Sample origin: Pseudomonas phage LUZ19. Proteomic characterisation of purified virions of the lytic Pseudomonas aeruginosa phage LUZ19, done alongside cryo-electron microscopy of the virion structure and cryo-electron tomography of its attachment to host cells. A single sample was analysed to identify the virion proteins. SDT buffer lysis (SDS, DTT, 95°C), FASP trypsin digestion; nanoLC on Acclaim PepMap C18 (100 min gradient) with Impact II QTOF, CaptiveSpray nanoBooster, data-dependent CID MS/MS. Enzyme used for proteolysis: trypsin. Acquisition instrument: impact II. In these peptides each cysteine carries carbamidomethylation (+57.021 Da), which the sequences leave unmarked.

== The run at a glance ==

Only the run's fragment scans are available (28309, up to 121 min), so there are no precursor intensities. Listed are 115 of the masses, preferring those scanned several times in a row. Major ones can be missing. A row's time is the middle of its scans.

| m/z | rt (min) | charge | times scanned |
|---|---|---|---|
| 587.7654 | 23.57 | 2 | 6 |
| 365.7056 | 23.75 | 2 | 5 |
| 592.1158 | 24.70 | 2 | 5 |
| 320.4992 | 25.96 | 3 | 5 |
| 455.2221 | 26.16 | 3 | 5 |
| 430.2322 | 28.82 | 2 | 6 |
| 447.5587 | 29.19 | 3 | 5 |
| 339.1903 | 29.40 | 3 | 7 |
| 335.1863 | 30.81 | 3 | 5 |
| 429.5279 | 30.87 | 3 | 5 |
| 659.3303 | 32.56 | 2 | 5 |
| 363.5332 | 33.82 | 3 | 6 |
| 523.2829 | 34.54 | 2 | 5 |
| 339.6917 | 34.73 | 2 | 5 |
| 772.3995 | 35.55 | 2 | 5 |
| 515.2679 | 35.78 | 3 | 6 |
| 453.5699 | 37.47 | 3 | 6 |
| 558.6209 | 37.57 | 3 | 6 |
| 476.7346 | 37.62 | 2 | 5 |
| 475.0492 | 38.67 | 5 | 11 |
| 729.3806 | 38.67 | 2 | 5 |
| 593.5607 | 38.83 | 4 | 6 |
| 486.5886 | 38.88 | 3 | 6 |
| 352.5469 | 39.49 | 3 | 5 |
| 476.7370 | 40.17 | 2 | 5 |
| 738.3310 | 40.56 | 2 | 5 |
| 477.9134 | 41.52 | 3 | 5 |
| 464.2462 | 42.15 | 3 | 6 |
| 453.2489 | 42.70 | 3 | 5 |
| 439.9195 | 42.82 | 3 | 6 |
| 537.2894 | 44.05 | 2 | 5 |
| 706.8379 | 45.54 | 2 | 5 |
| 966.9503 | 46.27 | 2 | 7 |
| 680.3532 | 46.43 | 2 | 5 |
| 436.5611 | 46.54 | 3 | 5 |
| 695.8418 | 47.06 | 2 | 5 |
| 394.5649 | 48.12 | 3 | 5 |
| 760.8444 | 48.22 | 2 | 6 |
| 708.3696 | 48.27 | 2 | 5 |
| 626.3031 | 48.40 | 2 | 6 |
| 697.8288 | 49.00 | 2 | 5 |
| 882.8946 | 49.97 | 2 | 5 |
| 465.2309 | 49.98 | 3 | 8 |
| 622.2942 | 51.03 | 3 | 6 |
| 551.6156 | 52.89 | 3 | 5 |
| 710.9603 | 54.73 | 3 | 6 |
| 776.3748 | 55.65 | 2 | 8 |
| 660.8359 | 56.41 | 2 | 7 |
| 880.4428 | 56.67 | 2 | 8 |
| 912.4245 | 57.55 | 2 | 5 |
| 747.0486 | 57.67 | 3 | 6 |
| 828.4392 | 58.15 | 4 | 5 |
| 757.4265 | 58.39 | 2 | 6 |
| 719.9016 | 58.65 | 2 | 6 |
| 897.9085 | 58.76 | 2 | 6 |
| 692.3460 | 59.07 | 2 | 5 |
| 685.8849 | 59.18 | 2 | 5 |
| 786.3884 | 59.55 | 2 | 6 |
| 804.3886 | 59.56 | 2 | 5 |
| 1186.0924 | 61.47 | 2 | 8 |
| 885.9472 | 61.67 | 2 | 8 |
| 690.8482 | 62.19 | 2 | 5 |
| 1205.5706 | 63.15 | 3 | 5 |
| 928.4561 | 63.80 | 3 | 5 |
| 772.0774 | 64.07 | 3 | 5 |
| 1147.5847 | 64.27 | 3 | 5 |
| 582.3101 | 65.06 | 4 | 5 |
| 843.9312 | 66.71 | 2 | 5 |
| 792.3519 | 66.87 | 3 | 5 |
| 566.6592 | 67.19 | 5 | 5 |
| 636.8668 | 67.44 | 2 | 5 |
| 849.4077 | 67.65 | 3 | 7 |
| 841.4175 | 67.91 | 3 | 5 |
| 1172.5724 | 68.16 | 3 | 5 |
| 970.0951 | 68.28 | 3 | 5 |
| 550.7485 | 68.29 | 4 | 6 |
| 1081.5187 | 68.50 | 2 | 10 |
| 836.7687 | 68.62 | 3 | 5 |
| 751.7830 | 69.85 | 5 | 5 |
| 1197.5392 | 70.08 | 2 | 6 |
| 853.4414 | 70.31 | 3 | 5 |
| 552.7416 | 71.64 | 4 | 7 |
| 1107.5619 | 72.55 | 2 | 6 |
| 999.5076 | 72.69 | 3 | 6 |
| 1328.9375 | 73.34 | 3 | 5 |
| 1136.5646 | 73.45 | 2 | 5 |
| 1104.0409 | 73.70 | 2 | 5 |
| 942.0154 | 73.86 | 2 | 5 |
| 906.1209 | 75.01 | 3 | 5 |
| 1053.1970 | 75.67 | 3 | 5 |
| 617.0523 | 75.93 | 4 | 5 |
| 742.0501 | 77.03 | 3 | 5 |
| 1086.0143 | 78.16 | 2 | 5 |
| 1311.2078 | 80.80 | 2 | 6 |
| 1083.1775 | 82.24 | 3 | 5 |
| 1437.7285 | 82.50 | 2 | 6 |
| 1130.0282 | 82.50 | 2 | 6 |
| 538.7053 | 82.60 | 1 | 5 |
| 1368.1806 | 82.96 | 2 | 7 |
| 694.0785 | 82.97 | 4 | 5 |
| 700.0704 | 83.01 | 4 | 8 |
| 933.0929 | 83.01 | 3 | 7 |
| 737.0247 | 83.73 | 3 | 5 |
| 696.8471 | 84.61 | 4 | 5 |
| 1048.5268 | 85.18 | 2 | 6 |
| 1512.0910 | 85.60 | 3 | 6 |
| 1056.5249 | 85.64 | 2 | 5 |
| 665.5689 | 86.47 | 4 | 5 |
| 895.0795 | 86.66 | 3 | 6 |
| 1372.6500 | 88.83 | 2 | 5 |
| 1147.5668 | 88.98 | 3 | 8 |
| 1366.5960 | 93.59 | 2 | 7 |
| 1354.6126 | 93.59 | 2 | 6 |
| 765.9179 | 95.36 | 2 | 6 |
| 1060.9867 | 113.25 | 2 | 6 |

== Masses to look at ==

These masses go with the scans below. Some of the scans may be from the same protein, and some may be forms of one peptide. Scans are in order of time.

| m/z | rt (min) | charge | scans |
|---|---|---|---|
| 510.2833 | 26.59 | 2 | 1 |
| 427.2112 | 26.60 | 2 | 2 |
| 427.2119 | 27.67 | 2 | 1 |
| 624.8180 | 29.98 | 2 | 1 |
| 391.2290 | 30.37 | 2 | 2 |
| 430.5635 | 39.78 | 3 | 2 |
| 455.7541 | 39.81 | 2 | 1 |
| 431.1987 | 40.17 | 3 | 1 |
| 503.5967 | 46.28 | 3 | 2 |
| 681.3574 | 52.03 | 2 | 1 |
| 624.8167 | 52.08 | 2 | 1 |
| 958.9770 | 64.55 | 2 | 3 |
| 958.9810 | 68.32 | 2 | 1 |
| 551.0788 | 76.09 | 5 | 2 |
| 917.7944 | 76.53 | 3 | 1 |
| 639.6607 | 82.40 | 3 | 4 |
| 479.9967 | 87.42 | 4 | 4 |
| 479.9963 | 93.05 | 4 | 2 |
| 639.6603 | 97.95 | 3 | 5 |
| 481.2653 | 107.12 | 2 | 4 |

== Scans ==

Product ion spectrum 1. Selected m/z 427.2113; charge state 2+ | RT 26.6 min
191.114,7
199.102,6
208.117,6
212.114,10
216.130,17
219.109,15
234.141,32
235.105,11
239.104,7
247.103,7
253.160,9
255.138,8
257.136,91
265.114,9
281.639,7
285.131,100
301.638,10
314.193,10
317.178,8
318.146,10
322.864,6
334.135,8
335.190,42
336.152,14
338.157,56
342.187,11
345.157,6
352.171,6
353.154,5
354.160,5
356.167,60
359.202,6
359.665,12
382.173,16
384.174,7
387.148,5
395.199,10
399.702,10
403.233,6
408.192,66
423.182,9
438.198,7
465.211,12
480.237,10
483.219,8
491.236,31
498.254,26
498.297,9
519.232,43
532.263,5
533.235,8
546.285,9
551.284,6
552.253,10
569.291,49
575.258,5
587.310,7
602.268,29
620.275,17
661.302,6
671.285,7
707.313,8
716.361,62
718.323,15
Assignments: 285.13 -> b2, 257.14 -> a2, 716.36 -> y6, 356.17 -> b3, 338.16 -> b3-H2O, 569.29 -> y5, 519.23 -> b4, 335.19 -> y3, 234.14 -> y2, 491.24 -> a4, 602.27 -> b5-H2O, 498.25 -> y4, 620.28 -> b5, 216.13 -> y2-H2O, 382.17 -> internal-FAY, 336.15 -> internal-AYT, 235.11 -> internal-AY, 552.25 -> y5-NH3, 301.64 -> b5-H2O++, 480.24 -> y4-H2O, 423.18 -> internal-AYTS, 707.31 -> b6, 483.22 -> internal-FAYT, 317.18 -> y3-H2O, 345.16 -> b6-H2O++, 551.28 -> y5-H2O, 354.16 -> b6++
Peptide call: HFAYTSK - almost certain, 99%
From: Major capsid protein (gp32, A9J7B7)

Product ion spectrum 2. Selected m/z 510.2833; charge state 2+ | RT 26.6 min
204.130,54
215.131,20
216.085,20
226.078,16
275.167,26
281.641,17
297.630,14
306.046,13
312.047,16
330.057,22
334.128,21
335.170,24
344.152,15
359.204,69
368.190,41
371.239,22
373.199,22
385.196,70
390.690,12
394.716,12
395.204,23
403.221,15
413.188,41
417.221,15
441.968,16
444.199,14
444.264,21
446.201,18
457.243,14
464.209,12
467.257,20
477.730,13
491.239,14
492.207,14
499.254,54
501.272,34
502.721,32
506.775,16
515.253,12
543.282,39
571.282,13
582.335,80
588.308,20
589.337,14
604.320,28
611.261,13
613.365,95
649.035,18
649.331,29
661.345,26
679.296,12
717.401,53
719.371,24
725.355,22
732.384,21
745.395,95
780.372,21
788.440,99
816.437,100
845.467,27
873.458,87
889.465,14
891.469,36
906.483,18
Assignments: 816.44 -> b7, 788.44 -> a7, 745.40 -> b6, 873.46 -> b8, 582.34 -> b5, 717.40 -> a6, 501.27 -> p-H2O++, 649.33 -> y6, 845.47 -> a8, 275.17 -> y3, 373.20 -> b6++, 371.24 -> b3, 906.48 -> y8, 446.20 -> internal-PNYA, 403.22 -> y7++, 889.47 -> y8-NH3
Peptide call: LTRPNYAGK - almost certain, 99%
From: Major capsid protein (gp32, A9J7B7)

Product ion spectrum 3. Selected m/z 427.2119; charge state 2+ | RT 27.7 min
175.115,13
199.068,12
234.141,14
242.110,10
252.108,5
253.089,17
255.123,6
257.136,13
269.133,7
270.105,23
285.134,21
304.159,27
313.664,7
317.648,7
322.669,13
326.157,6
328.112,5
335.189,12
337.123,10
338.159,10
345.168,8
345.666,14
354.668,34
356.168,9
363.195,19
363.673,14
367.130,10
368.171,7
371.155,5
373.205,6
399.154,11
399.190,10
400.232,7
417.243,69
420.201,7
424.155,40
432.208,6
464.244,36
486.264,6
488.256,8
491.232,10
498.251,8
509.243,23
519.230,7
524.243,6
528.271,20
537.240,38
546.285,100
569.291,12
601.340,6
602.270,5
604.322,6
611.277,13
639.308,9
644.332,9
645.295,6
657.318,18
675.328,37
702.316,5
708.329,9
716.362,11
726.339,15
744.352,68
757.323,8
Same precursor as scan 1. The peaks in common include scan 1's b2, b3, b4, y2, y3, y4, y5 and y6.
Assignments: 285.13 -> b2, 234.14 -> y2, 257.14 -> a2, 335.19 -> y3, 569.29 -> y5, 716.36 -> y6, 338.16 -> b3-H2O, 491.23 -> a4, 356.17 -> b3, 498.25 -> y4, 519.23 -> b4, 602.27 -> b5-H2O
Peptide call: HFAYTSK - highly likely, 90%
From: Major capsid protein (gp32, A9J7B7)

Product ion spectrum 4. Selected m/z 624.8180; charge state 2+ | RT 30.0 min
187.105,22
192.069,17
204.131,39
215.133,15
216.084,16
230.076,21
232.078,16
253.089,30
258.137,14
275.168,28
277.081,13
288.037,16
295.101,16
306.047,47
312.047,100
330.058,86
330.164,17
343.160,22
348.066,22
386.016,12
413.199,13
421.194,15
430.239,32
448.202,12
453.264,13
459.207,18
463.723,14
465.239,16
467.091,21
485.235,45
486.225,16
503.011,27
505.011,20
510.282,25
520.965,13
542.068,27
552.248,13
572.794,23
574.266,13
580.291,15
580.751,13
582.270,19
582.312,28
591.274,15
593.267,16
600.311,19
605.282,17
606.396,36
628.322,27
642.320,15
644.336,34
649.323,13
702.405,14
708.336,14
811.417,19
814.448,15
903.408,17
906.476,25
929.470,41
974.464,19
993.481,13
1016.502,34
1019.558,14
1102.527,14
Compared with scan 2, this peptide measures about 229.07 Da heavier. The peaks in common include scan 2's y3, y6 and y8. Moved by the same mass: scan 2's b3 to 600.31 (b5 here), b5 to 811.42 (b7 here), b6 to 974.46 (b8 here), b8 to 1102.53 (b10 here).
Assignments: 204.13 -> y2, 275.17 -> y3, 906.48 -> y8, 510.28 -> y9++, 187.11 -> y2-NH3, 343.16 -> b3, 230.08 -> b2, 974.46 -> b8, 811.42 -> b7, 600.31 -> b5, 1102.53 -> b10, 1019.56 -> y9, 649.32 -> y6
Peptide call: NDLTRPNYAGK - almost certain, 99%
From: Major capsid protein (gp32, A9J7B7)

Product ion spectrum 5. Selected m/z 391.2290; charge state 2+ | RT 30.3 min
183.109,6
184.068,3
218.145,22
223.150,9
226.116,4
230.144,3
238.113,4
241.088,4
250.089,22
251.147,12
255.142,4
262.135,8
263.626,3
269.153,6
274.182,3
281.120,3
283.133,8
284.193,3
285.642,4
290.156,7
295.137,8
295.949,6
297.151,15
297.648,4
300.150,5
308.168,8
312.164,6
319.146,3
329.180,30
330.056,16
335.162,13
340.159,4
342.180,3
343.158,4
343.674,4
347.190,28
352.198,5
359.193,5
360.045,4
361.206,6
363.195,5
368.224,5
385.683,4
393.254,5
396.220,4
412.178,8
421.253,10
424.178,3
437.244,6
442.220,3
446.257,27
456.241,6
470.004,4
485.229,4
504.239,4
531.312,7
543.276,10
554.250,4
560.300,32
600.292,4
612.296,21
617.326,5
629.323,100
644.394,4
Assignments: 251.15 -> b2, 421.25 -> b4, 223.15 -> a2, 262.14 -> y2, 308.17 -> b3, 290.16 -> b3-H2O, 531.31 -> y5, 361.21 -> y3, 617.33 -> b6-H2O, 644.39 -> y6
Peptide call: HLGIVDK - about even, 60% / another sequence or form - about even, 40%
From: Major capsid protein (gp32, A9J7B7), if the peptide is right

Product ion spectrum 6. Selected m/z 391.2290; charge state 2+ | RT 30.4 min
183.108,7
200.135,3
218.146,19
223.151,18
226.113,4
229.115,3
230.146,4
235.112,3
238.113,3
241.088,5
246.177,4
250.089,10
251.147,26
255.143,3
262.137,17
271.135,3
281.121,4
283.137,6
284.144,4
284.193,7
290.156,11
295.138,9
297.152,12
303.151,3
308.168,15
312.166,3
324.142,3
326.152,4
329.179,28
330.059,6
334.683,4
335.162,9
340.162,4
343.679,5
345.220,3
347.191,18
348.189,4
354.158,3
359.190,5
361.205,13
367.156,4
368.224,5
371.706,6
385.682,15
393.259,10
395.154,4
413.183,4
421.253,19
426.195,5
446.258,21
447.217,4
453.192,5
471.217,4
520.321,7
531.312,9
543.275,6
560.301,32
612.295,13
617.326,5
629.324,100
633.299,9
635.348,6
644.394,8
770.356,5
Assignments: 251.15 -> b2, 421.25 -> b4, 223.15 -> a2, 262.14 -> y2, 308.17 -> b3, 361.21 -> y3, 290.16 -> b3-H2O, 393.26 -> a4, 531.31 -> y5, 644.39 -> y6, 284.19 -> internal-LGI, 520.32 -> b5, 635.35 -> b6, 617.33 -> b6-H2O
Peptide call: HLGIVDK - almost certain, 98%
From: Major capsid protein (gp32, A9J7B7)

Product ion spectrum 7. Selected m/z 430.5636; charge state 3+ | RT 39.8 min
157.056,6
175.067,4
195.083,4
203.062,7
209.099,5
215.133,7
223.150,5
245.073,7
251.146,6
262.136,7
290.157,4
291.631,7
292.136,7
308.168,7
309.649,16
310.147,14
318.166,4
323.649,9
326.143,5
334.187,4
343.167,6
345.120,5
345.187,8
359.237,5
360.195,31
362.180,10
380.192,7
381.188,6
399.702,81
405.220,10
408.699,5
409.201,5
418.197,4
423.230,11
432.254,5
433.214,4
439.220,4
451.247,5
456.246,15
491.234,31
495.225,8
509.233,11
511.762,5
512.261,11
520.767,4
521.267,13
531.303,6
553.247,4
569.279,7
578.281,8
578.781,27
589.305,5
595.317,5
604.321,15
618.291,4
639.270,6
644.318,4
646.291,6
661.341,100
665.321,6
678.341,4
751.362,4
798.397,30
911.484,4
Against scan 6, the neutral mass is about 508.23 Da heavier. The peaks in common include scan 6's b2, y2 and y5.
Assignments: 399.70 -> b7-H2O++, 491.23 -> b4-H2O, 798.40 -> b7-H2O, 456.25 -> b8-H2O++, 509.23 -> b4, 362.18 -> b3-H2O, 323.65 -> b5++, 380.19 -> b3, 308.17 -> internal-HLG, 262.14 -> y2, 646.29 -> b5, 251.15 -> b2, 531.30 -> y5, 223.15 -> a2, 511.76 -> y9-NH3++, 408.70 -> b7++, 911.48 -> b8-H2O, 618.29 -> a5
Peptide call: HLEEHLGIVDK - almost certain, 98%
From: Major capsid protein (gp32, A9J7B7)

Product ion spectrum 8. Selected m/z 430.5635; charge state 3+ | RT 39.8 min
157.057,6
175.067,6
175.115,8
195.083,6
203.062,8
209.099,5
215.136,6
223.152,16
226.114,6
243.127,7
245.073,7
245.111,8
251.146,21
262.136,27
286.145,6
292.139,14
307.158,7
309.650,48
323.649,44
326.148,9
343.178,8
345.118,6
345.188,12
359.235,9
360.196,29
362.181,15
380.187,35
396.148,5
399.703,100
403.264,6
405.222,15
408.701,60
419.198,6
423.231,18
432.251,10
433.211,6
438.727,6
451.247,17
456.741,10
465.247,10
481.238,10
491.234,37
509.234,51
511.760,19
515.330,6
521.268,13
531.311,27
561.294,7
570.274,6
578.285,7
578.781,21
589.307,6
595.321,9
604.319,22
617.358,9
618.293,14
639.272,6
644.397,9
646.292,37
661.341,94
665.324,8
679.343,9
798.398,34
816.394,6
Same precursor as scan 7 and at about the same time. The peaks in common include scan 7's b2, b3, b4, b5, b5++, b7++, y2 and y5.
Assignments: 399.70 -> b7-H2O++, 408.70 -> b7++, 509.23 -> b4, 323.65 -> b5++, 646.29 -> b5, 380.19 -> b3, 798.40 -> b7-H2O, 262.14 -> y2, 531.31 -> y5, 251.15 -> b2, 511.76 -> y9-NH3++, 223.15 -> a2, 362.18 -> b3-H2O, 618.29 -> a5, 465.25 -> b8++, 481.24 -> a4, 644.40 -> y6, 245.11 -> y2-NH3, 816.39 -> b7, 396.15 -> internal-EEH
Peptide call: HLEEHLGIVDK - almost certain, 99%
From: Major capsid protein (gp32, A9J7B7)

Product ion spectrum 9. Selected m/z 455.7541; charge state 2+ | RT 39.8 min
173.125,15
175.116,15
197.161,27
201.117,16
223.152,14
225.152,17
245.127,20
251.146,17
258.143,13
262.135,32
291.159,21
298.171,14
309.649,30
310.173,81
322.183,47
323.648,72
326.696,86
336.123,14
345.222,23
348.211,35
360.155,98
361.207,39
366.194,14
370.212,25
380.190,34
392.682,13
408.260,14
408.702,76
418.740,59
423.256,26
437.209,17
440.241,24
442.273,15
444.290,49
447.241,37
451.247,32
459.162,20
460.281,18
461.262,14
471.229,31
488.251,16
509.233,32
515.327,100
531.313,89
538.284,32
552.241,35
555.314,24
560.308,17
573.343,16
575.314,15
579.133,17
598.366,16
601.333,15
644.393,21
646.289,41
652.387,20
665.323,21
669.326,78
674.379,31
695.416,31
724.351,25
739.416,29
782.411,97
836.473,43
Assignments: 782.41 -> y6, 310.17 -> y2, 669.33 -> y5, 447.24 -> p-NH3++, 538.28 -> y4, 471.23 -> b4-NH3, 423.26 -> y3, 488.25 -> b4, 573.34 -> a5, 601.33 -> b5
Peptide call: KLMDLYK - more likely than not, 80% / another sequence or form - less likely, 20%

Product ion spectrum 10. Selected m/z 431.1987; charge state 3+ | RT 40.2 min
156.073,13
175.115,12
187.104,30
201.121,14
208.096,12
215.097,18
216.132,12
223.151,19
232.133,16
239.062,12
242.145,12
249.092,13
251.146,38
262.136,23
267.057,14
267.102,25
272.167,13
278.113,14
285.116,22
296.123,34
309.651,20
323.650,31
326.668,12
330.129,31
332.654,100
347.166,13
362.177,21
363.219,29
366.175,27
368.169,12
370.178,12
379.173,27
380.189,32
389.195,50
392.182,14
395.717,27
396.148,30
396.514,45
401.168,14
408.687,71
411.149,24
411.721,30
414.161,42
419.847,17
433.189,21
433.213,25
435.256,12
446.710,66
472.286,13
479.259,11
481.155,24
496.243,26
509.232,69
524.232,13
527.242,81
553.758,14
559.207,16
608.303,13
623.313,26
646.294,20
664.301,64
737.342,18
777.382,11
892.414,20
Assignments: 332.65 -> y5++, 527.24 -> y4, 509.23 -> y4-H2O, 446.71 -> y7++, 664.30 -> y5, 389.20 -> y6++, 414.16 -> y3, 380.19 -> y6-H2O++, 323.65 -> y5-H2O++, 330.13 -> internal-DVD, 396.15 -> y3-H2O, 366.18 -> internal-DIH, 496.24 -> y8++, 267.10 -> y2-H2O, 285.12 -> y2, 646.29 -> y5-H2O, 892.41 -> y7, 553.76 -> y9++, 156.07 -> y1, 479.26 -> internal-DIHL, 777.38 -> y6
Peptide call: NADVDIHLEEH - almost certain, 99%
From: Major capsid protein (gp32, A9J7B7)

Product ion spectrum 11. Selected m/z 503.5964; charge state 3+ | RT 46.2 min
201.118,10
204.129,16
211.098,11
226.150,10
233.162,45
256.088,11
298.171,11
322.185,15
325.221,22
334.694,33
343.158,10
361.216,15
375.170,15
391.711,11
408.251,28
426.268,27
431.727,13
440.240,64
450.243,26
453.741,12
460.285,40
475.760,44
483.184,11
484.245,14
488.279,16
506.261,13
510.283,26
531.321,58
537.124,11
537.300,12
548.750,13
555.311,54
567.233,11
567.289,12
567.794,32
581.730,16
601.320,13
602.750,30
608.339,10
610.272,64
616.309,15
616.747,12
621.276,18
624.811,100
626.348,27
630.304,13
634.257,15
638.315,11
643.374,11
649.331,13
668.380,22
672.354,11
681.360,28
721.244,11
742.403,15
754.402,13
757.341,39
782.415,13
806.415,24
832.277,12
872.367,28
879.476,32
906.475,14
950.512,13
Compared with scan 4, this peptide measures about 260.15 Da heavier. Recurring here: scan 4's y6, y8 and y9++.
Assignments: 233.16 -> a2, 567.79 -> y10++, 681.36 -> y12++, 510.28 -> y9++, 616.31 -> y11-NH3++, 906.48 -> y8, 649.33 -> y6, 453.74 -> y8++, 672.35 -> y12-H2O++, 343.16 -> internal-LND
Peptide call: FLNDLTRPNYAGK - highly likely, 90%
From: Major capsid protein (gp32, A9J7B7)

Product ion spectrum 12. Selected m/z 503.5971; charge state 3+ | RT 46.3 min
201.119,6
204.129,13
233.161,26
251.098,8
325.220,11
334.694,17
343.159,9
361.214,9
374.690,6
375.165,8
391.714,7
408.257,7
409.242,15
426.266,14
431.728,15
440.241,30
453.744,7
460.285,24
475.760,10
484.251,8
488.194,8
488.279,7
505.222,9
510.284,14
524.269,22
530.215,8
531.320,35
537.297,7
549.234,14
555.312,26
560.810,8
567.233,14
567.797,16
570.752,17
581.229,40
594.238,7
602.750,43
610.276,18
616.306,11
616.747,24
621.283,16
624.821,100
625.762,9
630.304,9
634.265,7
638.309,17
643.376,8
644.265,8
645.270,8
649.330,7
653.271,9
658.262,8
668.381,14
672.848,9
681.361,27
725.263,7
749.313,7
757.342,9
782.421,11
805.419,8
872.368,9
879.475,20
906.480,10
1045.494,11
Same precursor as scan 11 and at about the same time. The peaks in common include that scan's y6, y8, y8++, y9++, y10++ and y12++.
Assignments: 624.82 -> y11++, 681.36 -> y12++, 233.16 -> a2, 567.80 -> y10++, 510.28 -> y9++, 616.31 -> y11-NH3++, 906.48 -> y8, 343.16 -> internal-LND, 375.17 -> internal-PNY, 649.33 -> y6, 453.74 -> y8++
Peptide call: FLNDLTRPNYAGK - almost certain, 99%
From: Major capsid protein (gp32, A9J7B7)

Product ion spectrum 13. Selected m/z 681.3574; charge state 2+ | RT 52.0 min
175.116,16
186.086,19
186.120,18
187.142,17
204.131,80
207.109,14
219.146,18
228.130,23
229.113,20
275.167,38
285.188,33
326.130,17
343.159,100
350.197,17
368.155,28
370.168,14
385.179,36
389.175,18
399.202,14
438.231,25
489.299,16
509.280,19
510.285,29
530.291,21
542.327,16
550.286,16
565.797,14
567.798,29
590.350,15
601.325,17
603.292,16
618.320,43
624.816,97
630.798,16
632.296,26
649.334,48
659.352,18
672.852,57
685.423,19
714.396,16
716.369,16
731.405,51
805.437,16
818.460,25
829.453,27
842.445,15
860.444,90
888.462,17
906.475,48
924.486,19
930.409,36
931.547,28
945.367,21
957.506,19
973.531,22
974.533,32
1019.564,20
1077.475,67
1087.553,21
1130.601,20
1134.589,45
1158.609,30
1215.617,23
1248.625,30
Against scan 4, this peptide measures about 113.08 Da heavier. The peaks in common include that scan's y2, y3, y6, y8, y9 and y9++. Moved by the same mass: that scan's b2 to 343.16 (b3 here), b7 to 924.49 (b8 here), b8 to 1087.55 (b9 here), b10 to 1215.62 (b11 here).
Assignments: 343.16 -> b3, 624.82 -> y11++, 204.13 -> y2, 672.85 -> p-NH3++, 649.33 -> y6, 906.48 -> y8, 1134.59 -> y10, 275.17 -> y3, 1248.63 -> y11, 1158.61 -> b10, 567.80 -> y10++, 510.29 -> y9++, 632.30 -> y6-NH3, 438.23 -> y4, 1215.62 -> b11, 228.13 -> b2, 1087.55 -> b9, 1019.56 -> y9, 924.49 -> b8, 326.13 -> b3-NH3, 888.46 -> y8-H2O, 805.44 -> y7
Peptide call: LNDLTRPNYAGK - almost certain, 99%
From: Major capsid protein (gp32, A9J7B7)

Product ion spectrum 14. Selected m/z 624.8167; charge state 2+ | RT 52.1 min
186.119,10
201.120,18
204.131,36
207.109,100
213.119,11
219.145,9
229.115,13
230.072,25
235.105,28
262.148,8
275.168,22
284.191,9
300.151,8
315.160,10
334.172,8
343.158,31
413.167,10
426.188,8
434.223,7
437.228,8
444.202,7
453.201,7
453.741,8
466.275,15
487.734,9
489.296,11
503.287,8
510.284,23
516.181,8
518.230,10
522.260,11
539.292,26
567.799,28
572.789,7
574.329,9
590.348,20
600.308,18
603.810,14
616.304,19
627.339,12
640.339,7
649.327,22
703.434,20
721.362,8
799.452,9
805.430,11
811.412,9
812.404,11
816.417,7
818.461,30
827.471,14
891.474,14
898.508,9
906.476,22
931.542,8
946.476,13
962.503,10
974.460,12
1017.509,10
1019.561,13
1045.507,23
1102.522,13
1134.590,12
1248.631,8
Same precursor as scan 4, but 22 min later. The peaks in common include that scan's b8, b10, y2, y3, y6, y8, y9 and y9++.
Assignments: 204.13 -> y2, 343.16 -> b3, 567.80 -> y10++, 510.28 -> y9++, 1045.51 -> b9, 906.48 -> y8, 275.17 -> y3, 649.33 -> y6, 616.30 -> p-NH3++, 600.31 -> b5, 946.48 -> a8, 1102.52 -> b10, 1019.56 -> y9, 1134.59 -> y10, 974.46 -> b8, 805.43 -> y7, 315.16 -> a3, 1017.51 -> a9, 487.73 -> b8++, 811.41 -> b7, 453.74 -> y8++, 1248.63 -> p, 444.20 -> b4
Peptide call: NDLTRPNYAGK - almost certain, 99%
From: Major capsid protein (gp32, A9J7B7)

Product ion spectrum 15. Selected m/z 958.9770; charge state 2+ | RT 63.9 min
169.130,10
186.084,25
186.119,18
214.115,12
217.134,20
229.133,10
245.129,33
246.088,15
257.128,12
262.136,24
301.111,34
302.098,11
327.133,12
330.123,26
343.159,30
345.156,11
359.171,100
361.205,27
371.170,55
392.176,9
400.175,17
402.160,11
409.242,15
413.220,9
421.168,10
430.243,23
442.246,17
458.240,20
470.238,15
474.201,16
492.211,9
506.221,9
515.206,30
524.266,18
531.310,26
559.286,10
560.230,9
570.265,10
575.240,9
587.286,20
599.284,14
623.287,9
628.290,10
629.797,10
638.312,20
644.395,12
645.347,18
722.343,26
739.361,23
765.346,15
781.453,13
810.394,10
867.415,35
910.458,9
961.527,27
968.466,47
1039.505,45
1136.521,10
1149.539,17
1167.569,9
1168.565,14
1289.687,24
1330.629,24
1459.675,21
Compared with scan 10, this peptide measures about 625.37 Da heavier. Moved by the same mass, divided by the ion's charge: that scan's y1 to 781.45 (y7 here), y5 to 1289.69 (y11 here), y5++ to 645.35 (y11++ here).
Assignments: 301.11 -> b3, 515.21 -> b5, 361.21 -> y3, 722.34 -> b13++, 531.31 -> y5, 186.08 -> b2, 262.14 -> y2, 1289.69 -> y11, 645.35 -> y11++, 400.18 -> b4, 765.35 -> b7, 781.45 -> y7, 644.40 -> y6, 628.29 -> b6, 1136.52 -> b10
Peptide call: NADVDIHLEEHLGIVDK - highly likely, 90%
From: Major capsid protein (gp32, A9J7B7)

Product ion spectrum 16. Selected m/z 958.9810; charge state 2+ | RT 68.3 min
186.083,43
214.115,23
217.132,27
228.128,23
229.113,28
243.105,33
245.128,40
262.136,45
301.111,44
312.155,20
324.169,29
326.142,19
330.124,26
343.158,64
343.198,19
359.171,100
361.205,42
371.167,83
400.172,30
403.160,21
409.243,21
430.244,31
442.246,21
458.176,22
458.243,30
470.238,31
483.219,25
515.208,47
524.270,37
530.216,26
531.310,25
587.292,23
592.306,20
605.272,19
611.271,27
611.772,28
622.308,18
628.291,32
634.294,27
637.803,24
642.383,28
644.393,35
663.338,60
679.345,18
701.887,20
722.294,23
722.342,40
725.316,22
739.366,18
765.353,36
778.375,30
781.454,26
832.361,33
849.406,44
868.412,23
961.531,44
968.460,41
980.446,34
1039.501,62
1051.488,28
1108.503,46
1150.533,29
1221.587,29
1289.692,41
The same precursor as scan 15, but 4 min later. The peaks in common include scan 15's b7, b13++, y2, y3, y5, y6, y7 and y11.
Assignments: 515.21 -> b5, 262.14 -> y2, 301.11 -> b3, 186.08 -> b2, 361.21 -> y3, 1289.69 -> y11, 722.34 -> b13++, 765.35 -> b7, 644.39 -> y6, 628.29 -> b6, 611.27 -> b6-NH3, 781.45 -> y7, 531.31 -> y5, 701.89 -> y12++, 343.20 -> y3-H2O
Peptide call: NADVDIHLEEHLGIVDK - almost certain, 99%
From: Major capsid protein (gp32, A9J7B7)

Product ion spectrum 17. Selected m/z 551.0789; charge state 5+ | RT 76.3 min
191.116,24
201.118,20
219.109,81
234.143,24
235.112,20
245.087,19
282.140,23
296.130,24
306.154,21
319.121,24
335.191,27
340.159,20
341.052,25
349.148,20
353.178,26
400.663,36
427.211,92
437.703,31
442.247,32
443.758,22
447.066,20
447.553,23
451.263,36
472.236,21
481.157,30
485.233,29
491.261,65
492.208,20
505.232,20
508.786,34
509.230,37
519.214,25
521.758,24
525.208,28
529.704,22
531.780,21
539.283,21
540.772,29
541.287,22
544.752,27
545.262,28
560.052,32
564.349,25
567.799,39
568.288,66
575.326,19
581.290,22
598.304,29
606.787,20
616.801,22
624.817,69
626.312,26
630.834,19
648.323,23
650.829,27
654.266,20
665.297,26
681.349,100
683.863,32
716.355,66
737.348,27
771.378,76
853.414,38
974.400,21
Against scan 3, this peptide measures about 1897.95 Da heavier. Recurring here: scan 3's y2, y3 and y6.
Assignments: 427.21 -> y7++, 716.36 -> y6, 491.26 -> y8++, 853.41 -> y7, 598.30 -> y10++, 335.19 -> y3, 234.14 -> y2, 539.28 -> y14+++
Peptide call: NADVDIHLEEHLGIVDKHFAYTSK - highly likely, 90%
From: Major capsid protein (gp32, A9J7B7)

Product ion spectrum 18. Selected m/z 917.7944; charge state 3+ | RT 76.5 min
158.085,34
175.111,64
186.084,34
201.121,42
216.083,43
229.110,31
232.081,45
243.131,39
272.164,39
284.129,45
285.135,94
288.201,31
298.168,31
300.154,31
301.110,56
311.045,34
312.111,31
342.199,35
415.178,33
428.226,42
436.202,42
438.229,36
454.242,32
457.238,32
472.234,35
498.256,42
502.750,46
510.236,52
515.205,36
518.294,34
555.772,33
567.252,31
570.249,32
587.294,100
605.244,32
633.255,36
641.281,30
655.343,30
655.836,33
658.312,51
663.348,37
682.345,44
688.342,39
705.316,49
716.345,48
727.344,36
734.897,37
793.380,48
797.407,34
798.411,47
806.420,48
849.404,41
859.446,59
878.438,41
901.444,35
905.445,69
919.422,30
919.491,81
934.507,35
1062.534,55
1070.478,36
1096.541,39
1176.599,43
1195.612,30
Compared with scan 16, the neutral mass is about 834.41 Da heavier. Shared peaks include scan 16's b2, b3 and b5. Shifted by that mass: scan 16's y2 to 1096.54 (y9 here), y3 to 1195.61 (y10 here).
Assignments: 301.11 -> b3, 1062.53 -> y18++, 1176.60 -> y20++, 498.26 -> y4, 878.44 -> b8, 1096.54 -> y9, 515.21 -> b5, 186.08 -> b2, 1195.61 -> y10
Peptide call: NADVDIHLEEHLGIVDKHFAYTSK - highly likely, 90%
From: Major capsid protein (gp32, A9J7B7)

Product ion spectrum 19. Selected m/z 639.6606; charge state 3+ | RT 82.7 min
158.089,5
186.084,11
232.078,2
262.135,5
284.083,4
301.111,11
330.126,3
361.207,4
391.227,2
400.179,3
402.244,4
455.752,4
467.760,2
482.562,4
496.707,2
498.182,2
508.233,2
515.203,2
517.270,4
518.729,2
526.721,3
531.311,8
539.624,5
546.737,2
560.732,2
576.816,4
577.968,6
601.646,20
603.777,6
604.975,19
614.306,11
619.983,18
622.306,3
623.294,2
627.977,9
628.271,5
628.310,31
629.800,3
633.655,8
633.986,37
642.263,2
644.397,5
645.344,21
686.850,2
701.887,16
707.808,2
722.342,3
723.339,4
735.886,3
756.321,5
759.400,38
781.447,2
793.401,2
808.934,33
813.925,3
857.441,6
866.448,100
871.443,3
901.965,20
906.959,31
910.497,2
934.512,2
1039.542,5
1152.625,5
The same neutral mass as scan 16, at another charge, but 14 min later. Shared peaks include that scan's b5, b13++, y2, y3, y5, y6, y7 and y12++.
Assignments: 866.45 -> y15++, 759.40 -> y13++, 633.99 -> p-NH3+++, 808.93 -> y14++, 645.34 -> y11++, 601.65 -> y16+++, 901.97 -> y16++, 701.89 -> y12++, 301.11 -> b3, 633.66 -> p-H2O+++, 531.31 -> y5, 577.97 -> y15+++, 857.44 -> y15-H2O++, 644.40 -> y6, 539.62 -> y14+++, 262.14 -> y2, 1039.54 -> y9, 1152.63 -> y10, 576.82 -> y10++, 361.21 -> y3, 284.08 -> b3-NH3, 455.75 -> y8++, 330.13 -> internal-DVD, 400.18 -> b4, 722.34 -> b13++, 781.45 -> y7, 391.23 -> y7++, 515.20 -> b5, 910.50 -> y8, 498.18 -> b5-NH3
Peptide call: NADVDIHLEEHLGIVDK - almost certain, 99%
From: Major capsid protein (gp32, A9J7B7)

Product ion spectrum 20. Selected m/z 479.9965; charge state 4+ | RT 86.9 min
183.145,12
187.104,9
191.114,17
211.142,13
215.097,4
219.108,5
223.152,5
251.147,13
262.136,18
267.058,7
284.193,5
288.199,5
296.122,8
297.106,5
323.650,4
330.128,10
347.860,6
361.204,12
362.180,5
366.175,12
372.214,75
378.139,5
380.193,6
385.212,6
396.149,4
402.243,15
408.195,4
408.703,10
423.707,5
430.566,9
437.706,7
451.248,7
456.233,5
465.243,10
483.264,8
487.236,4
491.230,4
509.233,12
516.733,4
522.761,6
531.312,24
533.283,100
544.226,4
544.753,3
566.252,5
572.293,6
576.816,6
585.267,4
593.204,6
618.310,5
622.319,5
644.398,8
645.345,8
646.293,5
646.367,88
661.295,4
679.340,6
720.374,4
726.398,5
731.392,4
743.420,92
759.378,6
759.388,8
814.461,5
The same neutral mass as scan 19, at another charge, but 4 min later. Shared peaks include scan 19's y2, y3, y5, y6, y10++ and y11++.
Assignments: 531.31 -> y5, 262.14 -> y2, 361.20 -> y3, 430.57 -> y11+++, 645.35 -> y11++, 644.40 -> y6, 576.82 -> y10++
Peptide call: NADVDIHLEEHLGIVDK - highly likely, 90%
From: Major capsid protein (gp32, A9J7B7)

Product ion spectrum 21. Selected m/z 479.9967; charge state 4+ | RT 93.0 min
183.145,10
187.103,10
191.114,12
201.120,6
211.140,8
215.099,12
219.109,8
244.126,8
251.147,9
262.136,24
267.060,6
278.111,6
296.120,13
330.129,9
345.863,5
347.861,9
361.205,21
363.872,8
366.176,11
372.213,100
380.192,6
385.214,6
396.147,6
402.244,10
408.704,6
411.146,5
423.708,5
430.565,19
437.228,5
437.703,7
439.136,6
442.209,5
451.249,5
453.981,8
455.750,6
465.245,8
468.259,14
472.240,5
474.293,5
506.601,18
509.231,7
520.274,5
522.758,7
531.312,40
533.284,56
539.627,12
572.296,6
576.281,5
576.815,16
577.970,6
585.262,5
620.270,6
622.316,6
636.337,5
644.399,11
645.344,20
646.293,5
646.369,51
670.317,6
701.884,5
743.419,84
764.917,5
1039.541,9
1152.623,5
Same precursor as scan 20, but 6 min later. The peaks in common include scan 20's y2, y3, y5, y6, y10++, y11++ and y11+++.
Assignments: 531.31 -> y5, 262.14 -> y2, 361.21 -> y3, 645.34 -> y11++, 430.57 -> y11+++, 506.60 -> y13+++, 576.82 -> y10++, 468.26 -> y12+++, 539.63 -> y14+++, 366.18 -> internal-DIH, 644.40 -> y6, 330.13 -> internal-DVD, 1039.54 -> y9, 244.13 -> y2-H2O, 465.25 -> internal-VDIH, 509.23 -> internal-HLEE, 380.19 -> internal-HLE, 455.75 -> y8++, 577.97 -> y15+++, 1152.62 -> y10, 636.34 -> y11-H2O++, 701.88 -> y12++, 520.27 -> y9++, 474.29 -> y4
Peptide call: NADVDIHLEEHLGIVDK - almost certain, 99%
From: Major capsid protein (gp32, A9J7B7)

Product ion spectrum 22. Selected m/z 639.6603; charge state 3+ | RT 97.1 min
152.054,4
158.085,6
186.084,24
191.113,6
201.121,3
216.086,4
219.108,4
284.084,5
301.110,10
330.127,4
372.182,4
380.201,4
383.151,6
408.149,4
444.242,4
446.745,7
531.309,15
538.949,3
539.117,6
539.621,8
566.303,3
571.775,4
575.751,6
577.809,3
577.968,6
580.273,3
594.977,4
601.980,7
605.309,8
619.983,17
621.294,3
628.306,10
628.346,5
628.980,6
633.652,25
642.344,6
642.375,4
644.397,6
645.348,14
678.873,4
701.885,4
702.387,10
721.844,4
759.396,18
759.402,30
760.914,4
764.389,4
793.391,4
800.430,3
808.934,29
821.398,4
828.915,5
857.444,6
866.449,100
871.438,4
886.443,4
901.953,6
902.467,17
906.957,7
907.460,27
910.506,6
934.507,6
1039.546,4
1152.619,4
The same precursor as scan 19, but 14 min later. Shared peaks include scan 19's y10, y11++, y12++, y13++, y14++, y15++, y15+++ and y16++.
Assignments: 866.45 -> y15++, 759.40 -> y13++, 808.93 -> y14++, 633.65 -> p-H2O+++, 186.08 -> b2, 531.31 -> y5, 645.35 -> y11++, 628.31 -> b6, 301.11 -> b3, 446.75 -> y8-H2O++, 577.97 -> y15+++, 901.95 -> y16++, 910.51 -> y8, 644.40 -> y6, 857.44 -> y15-H2O++, 383.15 -> b4-NH3, 284.08 -> b3-NH3, 330.13 -> internal-DVD, 1039.55 -> y9, 1152.62 -> y10, 701.89 -> y12++, 800.43 -> y14-NH3++
Peptide call: NADVDIHLEEHLGIVDK - almost certain, 99%
From: Major capsid protein (gp32, A9J7B7)

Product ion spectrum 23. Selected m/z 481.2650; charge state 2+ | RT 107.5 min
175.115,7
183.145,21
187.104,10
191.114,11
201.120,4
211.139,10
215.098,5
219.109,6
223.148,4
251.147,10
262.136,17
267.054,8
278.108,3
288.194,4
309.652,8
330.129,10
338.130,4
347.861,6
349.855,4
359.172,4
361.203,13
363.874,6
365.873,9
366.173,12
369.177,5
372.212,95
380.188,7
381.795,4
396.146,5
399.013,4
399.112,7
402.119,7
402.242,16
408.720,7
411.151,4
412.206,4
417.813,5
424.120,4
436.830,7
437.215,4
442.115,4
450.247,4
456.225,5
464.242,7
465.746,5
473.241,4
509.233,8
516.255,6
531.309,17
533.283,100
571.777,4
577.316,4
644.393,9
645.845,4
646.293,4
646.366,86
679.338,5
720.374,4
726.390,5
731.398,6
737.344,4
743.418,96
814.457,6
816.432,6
Assignments: 533.28 -> y4, 743.42 -> y6, 372.21 -> y6++, 646.37 -> y5, 402.24 -> y3, 191.11 -> a2, 175.12 -> y1, 219.11 -> b2, 814.46 -> y7, 516.26 -> y4-NH3, 456.23 -> internal-PLMN, 726.39 -> y6-NH3, 359.17 -> internal-LMN
Peptide call: FAPLMNIR - almost certain, 99%
From: Major capsid protein (gp32, A9J7B7)

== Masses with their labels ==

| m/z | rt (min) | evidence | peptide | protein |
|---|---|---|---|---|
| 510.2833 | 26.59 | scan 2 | LTRPNYAGK | gp32 |
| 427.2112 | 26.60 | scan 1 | HFAYTSK | gp32 |
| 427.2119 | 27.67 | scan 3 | HFAYTSK | gp32 |
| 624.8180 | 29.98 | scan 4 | NDLTRPNYAGK | gp32 |
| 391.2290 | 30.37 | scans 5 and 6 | HLGIVDK | gp32 |
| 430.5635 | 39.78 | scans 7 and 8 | HLEEHLGIVDK | gp32 |
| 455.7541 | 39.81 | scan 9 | KLMDLYK (uncertain) | - |
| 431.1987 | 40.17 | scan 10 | NADVDIHLEEH | gp32 |
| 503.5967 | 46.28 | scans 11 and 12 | FLNDLTRPNYAGK | gp32 |
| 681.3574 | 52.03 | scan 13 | LNDLTRPNYAGK | gp32 |
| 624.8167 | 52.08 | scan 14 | NDLTRPNYAGK | gp32 |
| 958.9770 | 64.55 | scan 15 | NADVDIHLEEHLGIVDK | gp32 |
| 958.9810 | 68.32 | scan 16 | NADVDIHLEEHLGIVDK | gp32 |
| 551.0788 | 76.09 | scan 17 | NADVDIHLEEHLGIVDKHFAYTSK | gp32 |
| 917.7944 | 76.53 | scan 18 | NADVDIHLEEHLGIVDKHFAYTSK | gp32 |
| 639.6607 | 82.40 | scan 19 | NADVDIHLEEHLGIVDK | gp32 |
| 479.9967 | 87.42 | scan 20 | NADVDIHLEEHLGIVDK | gp32 |
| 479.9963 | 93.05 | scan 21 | NADVDIHLEEHLGIVDK | gp32 |
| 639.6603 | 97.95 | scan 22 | NADVDIHLEEHLGIVDK | gp32 |
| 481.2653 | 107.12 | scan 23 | FAPLMNIR | gp32 |

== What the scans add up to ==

- Scans 1, 2, 3, 4, 6, 7, 8, 10, 11, 12, 13, 14, 15, 16, 17, 18, 19, 20, 21, 22 and 23: 11 peptides of Major capsid protein (gp32, A9J7B7). These scans cover residues 3-47 of its 335 residues. Scan 5 may belong here too.